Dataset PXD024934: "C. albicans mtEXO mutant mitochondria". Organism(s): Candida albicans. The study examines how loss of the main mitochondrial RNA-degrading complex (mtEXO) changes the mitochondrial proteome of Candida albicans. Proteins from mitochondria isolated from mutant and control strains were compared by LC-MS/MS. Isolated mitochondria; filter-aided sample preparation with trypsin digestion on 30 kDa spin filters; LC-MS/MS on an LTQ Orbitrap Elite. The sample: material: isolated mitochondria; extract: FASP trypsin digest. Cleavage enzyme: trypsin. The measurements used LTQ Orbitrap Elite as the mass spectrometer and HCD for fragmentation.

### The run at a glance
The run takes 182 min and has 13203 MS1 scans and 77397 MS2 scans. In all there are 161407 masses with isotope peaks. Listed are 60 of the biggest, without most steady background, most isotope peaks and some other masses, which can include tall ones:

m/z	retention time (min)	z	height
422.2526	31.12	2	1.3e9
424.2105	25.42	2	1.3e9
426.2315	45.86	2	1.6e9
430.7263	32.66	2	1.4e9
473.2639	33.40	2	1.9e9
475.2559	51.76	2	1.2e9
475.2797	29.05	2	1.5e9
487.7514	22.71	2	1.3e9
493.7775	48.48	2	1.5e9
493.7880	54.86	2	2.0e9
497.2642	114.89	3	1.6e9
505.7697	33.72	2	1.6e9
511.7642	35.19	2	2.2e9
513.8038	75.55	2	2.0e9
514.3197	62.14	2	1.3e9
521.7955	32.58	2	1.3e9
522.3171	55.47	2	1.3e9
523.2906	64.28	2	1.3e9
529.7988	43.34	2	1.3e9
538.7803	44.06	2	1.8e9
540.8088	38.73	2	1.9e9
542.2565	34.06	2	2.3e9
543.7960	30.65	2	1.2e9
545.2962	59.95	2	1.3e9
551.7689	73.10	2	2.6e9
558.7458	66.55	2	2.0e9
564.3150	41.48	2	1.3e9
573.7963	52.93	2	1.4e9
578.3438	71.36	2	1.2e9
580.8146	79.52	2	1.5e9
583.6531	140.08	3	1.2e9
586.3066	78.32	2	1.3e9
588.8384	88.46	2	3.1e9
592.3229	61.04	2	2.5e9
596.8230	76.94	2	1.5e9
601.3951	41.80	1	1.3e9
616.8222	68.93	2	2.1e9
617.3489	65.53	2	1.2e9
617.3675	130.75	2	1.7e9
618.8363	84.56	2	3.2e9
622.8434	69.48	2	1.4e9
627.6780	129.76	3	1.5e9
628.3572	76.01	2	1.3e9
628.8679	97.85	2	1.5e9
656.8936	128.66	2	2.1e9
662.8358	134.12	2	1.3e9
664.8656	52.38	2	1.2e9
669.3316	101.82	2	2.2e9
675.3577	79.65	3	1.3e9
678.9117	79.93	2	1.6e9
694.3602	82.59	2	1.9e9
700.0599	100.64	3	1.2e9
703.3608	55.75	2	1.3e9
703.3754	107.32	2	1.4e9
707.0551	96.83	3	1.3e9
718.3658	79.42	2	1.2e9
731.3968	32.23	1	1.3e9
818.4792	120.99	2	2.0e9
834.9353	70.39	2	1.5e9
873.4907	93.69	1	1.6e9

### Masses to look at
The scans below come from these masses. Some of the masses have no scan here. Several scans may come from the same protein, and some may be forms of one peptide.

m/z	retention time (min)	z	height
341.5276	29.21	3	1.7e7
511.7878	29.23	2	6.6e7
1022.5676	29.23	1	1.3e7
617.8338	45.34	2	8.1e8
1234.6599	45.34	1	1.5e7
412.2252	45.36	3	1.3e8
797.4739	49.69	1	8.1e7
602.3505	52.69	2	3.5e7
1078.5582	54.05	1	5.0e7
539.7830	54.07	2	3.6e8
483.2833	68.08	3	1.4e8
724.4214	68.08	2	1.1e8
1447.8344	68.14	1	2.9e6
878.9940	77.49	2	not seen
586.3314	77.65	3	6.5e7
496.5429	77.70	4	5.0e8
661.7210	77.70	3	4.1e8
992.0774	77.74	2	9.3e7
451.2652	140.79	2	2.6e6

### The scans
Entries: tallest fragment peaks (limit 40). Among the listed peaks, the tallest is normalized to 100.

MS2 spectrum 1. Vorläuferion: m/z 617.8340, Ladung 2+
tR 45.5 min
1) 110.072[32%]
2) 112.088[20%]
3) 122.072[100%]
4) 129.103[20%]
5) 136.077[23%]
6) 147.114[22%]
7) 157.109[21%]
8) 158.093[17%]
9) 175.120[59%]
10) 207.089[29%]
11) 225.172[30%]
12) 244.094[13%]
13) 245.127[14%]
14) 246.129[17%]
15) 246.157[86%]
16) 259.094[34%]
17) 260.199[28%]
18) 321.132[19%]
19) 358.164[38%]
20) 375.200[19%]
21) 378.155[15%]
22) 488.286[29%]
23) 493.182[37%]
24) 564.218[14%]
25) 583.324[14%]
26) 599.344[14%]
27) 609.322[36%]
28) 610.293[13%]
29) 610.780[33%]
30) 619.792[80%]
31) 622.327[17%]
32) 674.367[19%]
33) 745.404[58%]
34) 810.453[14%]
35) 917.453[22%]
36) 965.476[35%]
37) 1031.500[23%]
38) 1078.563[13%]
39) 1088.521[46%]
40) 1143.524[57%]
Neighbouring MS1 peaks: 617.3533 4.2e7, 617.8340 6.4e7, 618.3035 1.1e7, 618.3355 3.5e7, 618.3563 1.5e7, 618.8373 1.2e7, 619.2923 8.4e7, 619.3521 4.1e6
Explained peaks:
- 112.09: imm. R-NH3
- 136.08: imm. Y
- 157.11: y1-H2O
- 158.09: y1-NH3
- 175.12: y1
- 245.13: y2-NH3
- 583.32: b5
- 609.32: p-NH3²⁺
- 810.45: b7
- 965.48: y8
- 1078.56: y9
Matches:
1. RLPSELNYSR (secure, 99%)

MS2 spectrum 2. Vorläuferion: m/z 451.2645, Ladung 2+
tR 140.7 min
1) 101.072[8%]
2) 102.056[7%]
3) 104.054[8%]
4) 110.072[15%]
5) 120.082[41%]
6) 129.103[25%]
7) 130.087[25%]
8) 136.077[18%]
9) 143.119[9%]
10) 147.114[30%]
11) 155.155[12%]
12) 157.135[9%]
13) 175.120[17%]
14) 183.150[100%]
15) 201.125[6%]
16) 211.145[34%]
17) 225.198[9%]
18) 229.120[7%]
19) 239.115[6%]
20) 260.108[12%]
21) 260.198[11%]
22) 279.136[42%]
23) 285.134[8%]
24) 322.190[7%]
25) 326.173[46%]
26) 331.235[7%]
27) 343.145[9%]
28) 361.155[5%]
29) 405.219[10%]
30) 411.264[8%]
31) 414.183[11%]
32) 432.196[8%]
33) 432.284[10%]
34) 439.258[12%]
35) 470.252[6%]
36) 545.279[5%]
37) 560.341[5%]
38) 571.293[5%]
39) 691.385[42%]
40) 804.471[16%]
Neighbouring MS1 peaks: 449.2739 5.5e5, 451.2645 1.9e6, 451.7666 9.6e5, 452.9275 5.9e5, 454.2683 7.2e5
Explained peaks:
- 101.07: imm. Q
- 104.05: imm. M
- 129.10: y1-H2O
- 130.09: y1-NH3
- 147.11: y1
- 183.15: a2
- 211.15: b2
- 260.11: internal-MQ
- 260.20: y2
- 331.24: y3
- 343.15: internal-MQT-H2O
- 361.16: internal-MQT
- 432.20: internal-MQTA
- 432.28: y4
- 560.34: y5
- 571.29: b5
- 691.39: y6
- 804.47: y7
Matches:
1. PIMQTAIK (secure, 99%)

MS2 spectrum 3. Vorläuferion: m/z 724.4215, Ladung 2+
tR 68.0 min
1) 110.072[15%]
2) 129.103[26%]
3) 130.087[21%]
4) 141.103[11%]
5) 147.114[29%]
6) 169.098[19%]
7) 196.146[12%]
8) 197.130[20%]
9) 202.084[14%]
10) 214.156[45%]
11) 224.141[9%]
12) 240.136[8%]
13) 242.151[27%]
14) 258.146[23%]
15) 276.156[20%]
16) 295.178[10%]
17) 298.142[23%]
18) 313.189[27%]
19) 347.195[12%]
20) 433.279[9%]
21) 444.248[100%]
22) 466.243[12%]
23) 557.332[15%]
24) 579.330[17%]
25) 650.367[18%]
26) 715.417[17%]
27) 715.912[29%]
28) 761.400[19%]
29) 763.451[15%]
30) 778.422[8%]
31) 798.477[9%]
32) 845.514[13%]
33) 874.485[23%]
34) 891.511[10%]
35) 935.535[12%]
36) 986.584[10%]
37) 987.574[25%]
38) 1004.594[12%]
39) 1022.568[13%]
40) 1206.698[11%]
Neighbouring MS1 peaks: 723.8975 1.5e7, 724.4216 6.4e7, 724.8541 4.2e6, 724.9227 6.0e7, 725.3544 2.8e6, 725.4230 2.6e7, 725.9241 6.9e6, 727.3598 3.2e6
Explained peaks:
- 110.07: imm. H
- 129.10: y1-H2O
- 130.09: y1-NH3
- 141.10: internal-PA-CO
- 147.11: y1
- 169.10: internal-PA
- 214.16: a2
- 224.14: b2-H2O
- 242.15: b2
- 258.15: y2-H2O
- 276.16: y2
- 295.18: b3-H2O
- 298.14: internal-PAE
- 313.19: b3
- 347.20: y3
- 444.25: y4
- 466.24: internal-LSHQ
- 557.33: y5
- 650.37: b6
- 715.42: p-H2O²⁺
- 715.91: p-NH3²⁺
- 761.40: b7-NH3
- 778.42: b7
- 798.48: y7
- 874.49: b8-NH3
- 891.51: b8
- 935.54: y8
- 986.58: b9-H2O
- 987.57: b9-NH3
- 1004.59: b9
- 1022.57: y9
- 1206.70: y11
Matches:
1. QLALSHQLLPAEK (secure, 99%)

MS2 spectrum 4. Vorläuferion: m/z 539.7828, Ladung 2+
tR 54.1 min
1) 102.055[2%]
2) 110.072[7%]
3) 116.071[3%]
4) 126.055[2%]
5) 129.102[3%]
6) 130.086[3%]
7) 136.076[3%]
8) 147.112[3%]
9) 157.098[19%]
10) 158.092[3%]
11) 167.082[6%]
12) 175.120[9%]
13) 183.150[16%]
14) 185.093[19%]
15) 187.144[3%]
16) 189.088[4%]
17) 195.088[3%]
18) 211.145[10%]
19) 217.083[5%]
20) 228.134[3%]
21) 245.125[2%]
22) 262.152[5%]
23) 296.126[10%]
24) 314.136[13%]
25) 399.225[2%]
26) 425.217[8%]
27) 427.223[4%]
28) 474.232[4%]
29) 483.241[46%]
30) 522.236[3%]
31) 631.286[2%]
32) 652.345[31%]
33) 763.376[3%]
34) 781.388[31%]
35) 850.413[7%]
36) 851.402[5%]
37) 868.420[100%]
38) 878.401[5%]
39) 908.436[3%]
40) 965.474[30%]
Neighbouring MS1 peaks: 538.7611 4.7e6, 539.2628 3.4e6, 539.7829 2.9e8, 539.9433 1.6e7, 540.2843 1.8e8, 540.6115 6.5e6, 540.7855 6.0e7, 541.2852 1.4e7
Against scan 1, the neutral mass is about 156.10 Da lighter. The peaks in common include scan 1's y1 and y8. Shifted by that mass: that scan's b5 to 427.22 (b4 here).
Explained peaks:
- 102.06: imm. E
- 136.08: imm. Y
- 157.10: internal-PS-CO
- 158.09: y1-NH3
- 167.08: internal-PS-H2O
- 175.12: y1
- 183.15: a2
- 185.09: internal-PS
- 189.09: internal-SE-CO
- 211.15: b2
- 217.08: internal-SE
- 228.13: internal-LN
- 245.13: y2-NH3
- 262.15: y2
- 296.13: internal-PSE-H2O
- 314.14: internal-PSE
- 399.23: a4
- 425.22: y3
- 427.22: b4
- 474.23: y8-H2O²⁺
- 483.24: y8²⁺
- 522.24: y4-NH3
- 652.35: y5
- 763.38: y6-H2O
- 781.39: y6
- 850.41: y7-H2O
- 851.40: y7-NH3
- 868.42: y7
- 965.47: y8
Matches:
1. LPSELNYSR (secure, 99%)

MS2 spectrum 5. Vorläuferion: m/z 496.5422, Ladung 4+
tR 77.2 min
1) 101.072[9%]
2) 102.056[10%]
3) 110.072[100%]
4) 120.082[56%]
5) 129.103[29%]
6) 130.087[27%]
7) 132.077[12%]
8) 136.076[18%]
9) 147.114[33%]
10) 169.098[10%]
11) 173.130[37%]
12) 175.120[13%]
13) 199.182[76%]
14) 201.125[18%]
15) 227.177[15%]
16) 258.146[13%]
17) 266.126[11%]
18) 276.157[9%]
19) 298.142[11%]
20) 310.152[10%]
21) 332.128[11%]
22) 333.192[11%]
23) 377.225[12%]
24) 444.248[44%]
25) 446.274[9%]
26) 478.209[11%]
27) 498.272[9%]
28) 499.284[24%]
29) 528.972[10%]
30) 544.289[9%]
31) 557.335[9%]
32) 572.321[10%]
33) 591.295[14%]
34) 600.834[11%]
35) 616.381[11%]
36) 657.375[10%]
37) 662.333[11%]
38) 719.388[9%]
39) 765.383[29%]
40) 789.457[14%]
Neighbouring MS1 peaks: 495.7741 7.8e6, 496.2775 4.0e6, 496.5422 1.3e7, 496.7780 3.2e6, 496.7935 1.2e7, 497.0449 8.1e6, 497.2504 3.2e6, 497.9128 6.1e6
Compared with scan 3, this peptide measures about 535.31 Da heavier. Shared peaks include that scan's y1, y2, y4 and y5.
Explained peaks:
- 101.07: imm. Q
- 102.06: imm. E
- 110.07: imm. H
- 129.10: y1-H2O
- 130.09: y1-NH3
- 147.11: y1
- 169.10: internal-PA
- 173.13: internal-LS-CO
- 199.18: a2
- 201.13: internal-LS
- 227.18: b2
- 258.15: y2-H2O
- 266.13: internal-HQ
- 276.16: y2
- 298.14: internal-PAE
- 310.15: internal-TAH
- 444.25: y4
- 528.97: y14³⁺
- 557.34: y5
- 657.38: b12²⁺
Matches:
1. ILTAHQLALSHQLLPAEK (probable, 90%)

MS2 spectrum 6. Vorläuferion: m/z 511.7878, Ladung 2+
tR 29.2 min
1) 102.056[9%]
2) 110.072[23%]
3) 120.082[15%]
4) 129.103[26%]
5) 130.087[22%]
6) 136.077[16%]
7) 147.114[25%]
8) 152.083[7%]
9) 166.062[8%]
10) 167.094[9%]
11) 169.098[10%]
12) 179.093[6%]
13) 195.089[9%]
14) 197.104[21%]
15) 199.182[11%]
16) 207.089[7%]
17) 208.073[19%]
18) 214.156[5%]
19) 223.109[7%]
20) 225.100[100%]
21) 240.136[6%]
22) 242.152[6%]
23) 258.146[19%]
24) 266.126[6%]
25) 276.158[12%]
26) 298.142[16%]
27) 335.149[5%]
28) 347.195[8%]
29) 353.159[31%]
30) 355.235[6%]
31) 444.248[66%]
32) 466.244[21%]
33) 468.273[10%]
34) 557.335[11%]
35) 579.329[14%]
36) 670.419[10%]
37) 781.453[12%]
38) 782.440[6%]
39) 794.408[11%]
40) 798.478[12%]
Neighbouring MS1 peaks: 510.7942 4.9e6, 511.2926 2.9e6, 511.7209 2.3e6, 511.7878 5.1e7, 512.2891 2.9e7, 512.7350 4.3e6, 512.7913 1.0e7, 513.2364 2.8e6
Relative to scan 3, the neutral mass is about 425.27 Da lighter. Recurring here: scan 3's y1, y2, y3, y4, y5 and y7. Shifted by that mass: scan 3's b6 to 225.10 (b2 here), b7 to 353.16 (b3 here), b8 to 466.24 (b4 here), b9 to 579.33 (b5 here).
Explained peaks:
- 102.06: imm. E
- 110.07: imm. H
- 129.10: y1-H2O
- 130.09: y1-NH3
- 147.11: y1
- 169.10: internal-PA
- 197.10: a2
- 207.09: b2-H2O
- 214.16: internal-QL-CO
- 225.10: b2
- 242.15: internal-QL
- 258.15: y2-H2O
- 266.13: internal-HQ
- 276.16: y2
- 298.14: internal-PAE
- 335.15: b3-H2O
- 347.20: y3
- 353.16: b3
- 355.24: internal-QLL
- 444.25: y4
- 466.24: b4
- 468.27: y8²⁺
- 557.34: y5
- 579.33: b5
- 670.42: y6
- 781.45: y7-NH3
- 798.48: y7
Matches:
1. SHQLLPAEK (secure, 99%)

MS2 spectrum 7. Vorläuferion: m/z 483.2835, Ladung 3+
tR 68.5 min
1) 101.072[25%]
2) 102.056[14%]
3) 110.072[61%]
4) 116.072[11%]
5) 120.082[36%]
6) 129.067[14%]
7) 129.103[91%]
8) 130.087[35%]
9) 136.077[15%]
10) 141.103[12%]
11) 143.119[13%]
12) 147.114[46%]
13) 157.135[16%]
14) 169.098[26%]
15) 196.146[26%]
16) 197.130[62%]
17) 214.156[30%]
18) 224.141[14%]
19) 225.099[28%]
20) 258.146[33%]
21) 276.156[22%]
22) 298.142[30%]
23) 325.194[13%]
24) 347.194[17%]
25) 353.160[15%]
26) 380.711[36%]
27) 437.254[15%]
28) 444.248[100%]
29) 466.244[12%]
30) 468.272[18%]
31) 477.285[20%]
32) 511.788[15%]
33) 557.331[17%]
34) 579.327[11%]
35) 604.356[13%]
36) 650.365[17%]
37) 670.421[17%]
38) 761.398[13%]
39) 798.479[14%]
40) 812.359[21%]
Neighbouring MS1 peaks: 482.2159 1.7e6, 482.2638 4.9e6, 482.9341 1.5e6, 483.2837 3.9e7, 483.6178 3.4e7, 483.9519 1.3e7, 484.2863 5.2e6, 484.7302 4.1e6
Same neutral mass as scan 3, at another charge and at about the same time. Recurring here: scan 3's b6, y1, y2, y3, y4, y5 and y7.
Explained peaks:
- 101.07: a1
- 102.06: imm. E
- 110.07: imm. H
- 129.10: y1-H2O
- 130.09: y1-NH3
- 141.10: internal-PA-CO
- 147.11: y1
- 169.10: internal-PA
- 214.16: a2
- 224.14: b2-H2O
- 225.10: internal-SH
- 258.15: y2-H2O
- 276.16: y2
- 298.14: internal-PAE
- 347.19: y3
- 353.16: internal-SHQ
- 380.71: b7-H2O²⁺
- 437.25: b8-H2O²⁺
- 444.25: y4
- 466.24: internal-LSHQ
- 468.27: y8²⁺
- 477.29: p-H2O³⁺
- 511.79: y9²⁺
- 557.33: y5
- 650.37: b6
- 670.42: y6
- 761.40: b7-NH3
- 798.48: y7
Matches:
1. QLALSHQLLPAEK (secure, 99%)

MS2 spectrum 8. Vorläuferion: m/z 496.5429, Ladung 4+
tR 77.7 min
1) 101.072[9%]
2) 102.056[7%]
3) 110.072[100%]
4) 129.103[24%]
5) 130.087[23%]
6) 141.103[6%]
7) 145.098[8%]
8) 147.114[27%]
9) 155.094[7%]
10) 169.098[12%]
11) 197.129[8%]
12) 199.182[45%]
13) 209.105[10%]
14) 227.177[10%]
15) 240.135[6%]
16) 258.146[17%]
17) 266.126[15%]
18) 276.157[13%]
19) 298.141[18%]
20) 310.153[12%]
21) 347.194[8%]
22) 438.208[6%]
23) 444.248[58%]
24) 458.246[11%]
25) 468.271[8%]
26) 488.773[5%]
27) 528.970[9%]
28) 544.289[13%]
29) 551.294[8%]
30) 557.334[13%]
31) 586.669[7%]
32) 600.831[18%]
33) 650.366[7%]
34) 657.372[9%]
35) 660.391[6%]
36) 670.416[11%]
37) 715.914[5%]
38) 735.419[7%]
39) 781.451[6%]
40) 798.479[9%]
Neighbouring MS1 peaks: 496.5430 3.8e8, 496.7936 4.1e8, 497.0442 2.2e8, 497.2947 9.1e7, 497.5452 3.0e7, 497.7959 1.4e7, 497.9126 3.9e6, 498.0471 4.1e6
The same precursor as scan 5. Shared peaks include scan 5's b2, b12²⁺, y1, y2, y4, y5 and y14³⁺.
Explained peaks:
- 101.07: imm. Q
- 102.06: imm. E
- 110.07: imm. H
- 129.10: y1-H2O
- 130.09: y1-NH3
- 141.10: internal-PA-CO
- 147.11: y1
- 169.10: internal-PA
- 199.18: a2
- 209.11: internal-AH
- 227.18: b2
- 258.15: y2-H2O
- 266.13: internal-HQ
- 276.16: y2
- 298.14: internal-PAE
- 310.15: internal-TAH
- 347.19: y3
- 444.25: y4
- 468.27: y8²⁺
- 528.97: y14³⁺
- 557.33: y5
- 657.37: b12²⁺
- 660.39: y12²⁺
- 670.42: y6
- 715.91: y13-NH3²⁺
- 781.45: y7-NH3
- 798.48: y7
Matches:
1. ILTAHQLALSHQLLPAEK (secure, 99%)

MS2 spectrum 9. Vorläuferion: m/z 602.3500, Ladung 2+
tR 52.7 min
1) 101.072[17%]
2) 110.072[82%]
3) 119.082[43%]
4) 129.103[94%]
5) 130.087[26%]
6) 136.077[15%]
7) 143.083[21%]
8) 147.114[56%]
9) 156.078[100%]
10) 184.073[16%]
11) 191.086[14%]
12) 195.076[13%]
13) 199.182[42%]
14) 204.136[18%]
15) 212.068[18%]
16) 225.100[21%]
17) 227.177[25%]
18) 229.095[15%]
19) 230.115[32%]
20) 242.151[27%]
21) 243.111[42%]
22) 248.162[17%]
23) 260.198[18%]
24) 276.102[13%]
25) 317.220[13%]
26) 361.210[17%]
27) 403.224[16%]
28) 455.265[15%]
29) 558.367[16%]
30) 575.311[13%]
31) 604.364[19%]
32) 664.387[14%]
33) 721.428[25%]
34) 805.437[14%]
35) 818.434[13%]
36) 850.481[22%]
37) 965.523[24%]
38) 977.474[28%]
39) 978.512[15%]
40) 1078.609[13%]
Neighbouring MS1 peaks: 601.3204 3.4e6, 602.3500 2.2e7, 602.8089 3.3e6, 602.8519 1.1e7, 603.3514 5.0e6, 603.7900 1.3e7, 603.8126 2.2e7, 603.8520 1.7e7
Explained peaks:
- 101.07: imm. Q
- 110.07: imm. H
- 156.08: y1
- 199.18: a2
- 225.10: y2-H2O
- 227.18: b2
- 243.11: y2
- 403.22: y7²⁺
- 664.39: b6
- 805.44: y7
Matches:
1. ILTAHQLALSH (secure, 99%)

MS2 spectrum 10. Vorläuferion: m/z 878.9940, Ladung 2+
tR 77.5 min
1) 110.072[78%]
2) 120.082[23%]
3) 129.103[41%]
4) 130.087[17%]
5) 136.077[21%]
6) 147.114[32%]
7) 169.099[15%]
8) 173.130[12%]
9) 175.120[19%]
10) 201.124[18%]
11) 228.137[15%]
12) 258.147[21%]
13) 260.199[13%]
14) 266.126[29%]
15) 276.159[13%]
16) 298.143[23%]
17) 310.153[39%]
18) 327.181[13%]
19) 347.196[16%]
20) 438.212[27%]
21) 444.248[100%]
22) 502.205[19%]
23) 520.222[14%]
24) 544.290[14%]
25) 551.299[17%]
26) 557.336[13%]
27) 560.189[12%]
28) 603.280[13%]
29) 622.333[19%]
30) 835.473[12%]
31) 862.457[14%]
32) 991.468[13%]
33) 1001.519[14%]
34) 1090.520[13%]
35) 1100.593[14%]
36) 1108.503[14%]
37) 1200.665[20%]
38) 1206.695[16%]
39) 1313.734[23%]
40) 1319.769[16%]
Relative to scan 5, the neutral mass is about 226.17 Da lighter. Recurring here: that scan's y1, y2, y4 and y5. Moved by the same mass, divided by the ion's charge: that scan's b12²⁺ to 544.29 (b10²⁺ here).
Explained peaks:
- 110.07: imm. H
- 129.10: y1-H2O
- 130.09: y1-NH3
- 147.11: y1
- 169.10: internal-PA
- 173.13: internal-LS-CO
- 201.12: internal-LS
- 258.15: y2-H2O
- 266.13: internal-HQ
- 276.16: y2
- 298.14: internal-PAE
- 310.15: b3
- 347.20: y3
- 438.21: b4
- 444.25: y4
- 544.29: b10²⁺
- 551.30: b5
- 557.34: y5
- 622.33: b6
- 1200.67: b11
- 1206.70: y11
- 1313.73: b12
- 1319.77: y12
Matches:
1. TAHQLALSHQLLPAEK (secure, 99%)

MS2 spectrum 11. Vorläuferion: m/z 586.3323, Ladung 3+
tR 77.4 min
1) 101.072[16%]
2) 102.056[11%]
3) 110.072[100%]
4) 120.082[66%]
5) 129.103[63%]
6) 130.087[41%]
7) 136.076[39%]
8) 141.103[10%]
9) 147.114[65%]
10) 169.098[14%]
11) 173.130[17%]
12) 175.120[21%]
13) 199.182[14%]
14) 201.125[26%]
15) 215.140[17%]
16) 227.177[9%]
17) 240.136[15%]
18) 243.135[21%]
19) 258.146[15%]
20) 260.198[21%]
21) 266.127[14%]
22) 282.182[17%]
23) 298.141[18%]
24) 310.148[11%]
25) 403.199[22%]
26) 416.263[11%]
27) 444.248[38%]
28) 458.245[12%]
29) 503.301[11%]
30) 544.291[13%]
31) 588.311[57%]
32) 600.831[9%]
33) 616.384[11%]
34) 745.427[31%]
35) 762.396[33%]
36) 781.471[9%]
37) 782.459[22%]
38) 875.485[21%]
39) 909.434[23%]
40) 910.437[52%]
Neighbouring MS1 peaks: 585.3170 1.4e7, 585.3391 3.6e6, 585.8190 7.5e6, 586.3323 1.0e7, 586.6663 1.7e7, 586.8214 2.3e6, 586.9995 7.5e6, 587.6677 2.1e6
Same neutral mass as scan 10, at another charge and at about the same time. Recurring here: that scan's b10²⁺, y1 and y4.
Explained peaks:
- 101.07: imm. Q
- 102.06: imm. E
- 110.07: imm. H
- 129.10: y1-H2O
- 130.09: y1-NH3
- 147.11: y1
- 258.15: y2-H2O
- 282.18: internal-LPA
- 298.14: internal-PAE
- 444.25: y4
- 544.29: b10²⁺
- 600.83: b11²⁺
Matches:
1. TAHQLALSHQLLPAEK (probable, 90%)

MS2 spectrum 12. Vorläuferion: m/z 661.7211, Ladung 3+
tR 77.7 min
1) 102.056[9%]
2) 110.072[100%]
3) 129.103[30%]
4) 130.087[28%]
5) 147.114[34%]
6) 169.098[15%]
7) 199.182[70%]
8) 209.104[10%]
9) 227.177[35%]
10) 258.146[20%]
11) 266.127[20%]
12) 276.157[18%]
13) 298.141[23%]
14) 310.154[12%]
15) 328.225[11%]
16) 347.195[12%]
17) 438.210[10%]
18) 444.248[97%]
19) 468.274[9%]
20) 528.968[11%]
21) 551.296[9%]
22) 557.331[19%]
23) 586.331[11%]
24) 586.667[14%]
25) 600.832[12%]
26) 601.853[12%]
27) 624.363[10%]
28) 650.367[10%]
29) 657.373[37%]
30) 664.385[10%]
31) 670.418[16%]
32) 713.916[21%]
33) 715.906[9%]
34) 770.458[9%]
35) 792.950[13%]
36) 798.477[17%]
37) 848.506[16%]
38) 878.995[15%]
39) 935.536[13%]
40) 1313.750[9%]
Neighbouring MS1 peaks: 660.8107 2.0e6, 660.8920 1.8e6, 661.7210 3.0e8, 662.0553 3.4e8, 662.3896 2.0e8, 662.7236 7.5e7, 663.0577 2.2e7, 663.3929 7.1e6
The same neutral mass as scan 8, at another charge and at about the same time. The peaks in common include scan 8's y1, y2, y3, y4, y5, y6, y7 and y8²⁺.
Explained peaks:
- 102.06: imm. E
- 110.07: imm. H
- 129.10: y1-H2O
- 130.09: y1-NH3
- 147.11: y1
- 169.10: internal-PA
- 199.18: a2
- 209.10: internal-AH
- 227.18: b2
- 258.15: y2-H2O
- 266.13: internal-HQ
- 276.16: y2
- 298.14: internal-PAE
- 310.15: internal-TAH
- 328.23: b3
- 347.20: y3
- 438.21: internal-TAHQ
- 444.25: y4
- 468.27: y8²⁺
- 557.33: y5
- 586.33: y16³⁺
- 586.67: y16³⁺ iso1
- 657.37: b12²⁺
- 664.39: b6
- 670.42: y6
- 713.92: b13²⁺
- 715.91: y13-NH3²⁺
- 770.46: b14²⁺
- 792.95: y14²⁺
- 798.48: y7
- 848.51: b8
- 879.00: y16²⁺
- 935.54: y8
- 1313.75: b12
Matches:
1. ILTAHQLALSHQLLPAEK (secure, 99%)

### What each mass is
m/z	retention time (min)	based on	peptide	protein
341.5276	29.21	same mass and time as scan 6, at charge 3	SHQLLPAEK	QCR7
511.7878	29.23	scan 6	SHQLLPAEK	QCR7
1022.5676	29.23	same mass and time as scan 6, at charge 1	SHQLLPAEK	QCR7
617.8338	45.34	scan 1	RLPSELNYSR	QCR7
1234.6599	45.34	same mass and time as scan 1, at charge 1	RLPSELNYSR	QCR7
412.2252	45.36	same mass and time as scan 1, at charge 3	RLPSELNYSR	QCR7
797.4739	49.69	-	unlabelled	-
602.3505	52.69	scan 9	ILTAHQLALSH	QCR7
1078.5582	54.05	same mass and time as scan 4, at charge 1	LPSELNYSR	QCR7
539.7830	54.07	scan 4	LPSELNYSR	QCR7
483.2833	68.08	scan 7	QLALSHQLLPAEK	QCR7
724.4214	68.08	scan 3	QLALSHQLLPAEK	QCR7
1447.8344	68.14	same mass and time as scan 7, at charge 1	QLALSHQLLPAEK	QCR7
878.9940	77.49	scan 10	TAHQLALSHQLLPAEK	QCR7
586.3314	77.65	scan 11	TAHQLALSHQLLPAEK	QCR7
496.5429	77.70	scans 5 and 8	ILTAHQLALSHQLLPAEK	QCR7
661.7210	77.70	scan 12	ILTAHQLALSHQLLPAEK	QCR7
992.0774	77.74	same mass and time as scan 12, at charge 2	ILTAHQLALSHQLLPAEK	QCR7
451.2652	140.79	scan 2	PIMQTAIK	QCR7

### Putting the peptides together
- Scans 1, 2, 3, 4, 5, 6, 7, 8, 9, 10, 11 and 12: 8 peptides of Cytochrome b-c1 complex subunit 7, mitochondrial (QCR7, Q5ABS1). These scans cover residues 54-71 and 75-92 of its 127 residues.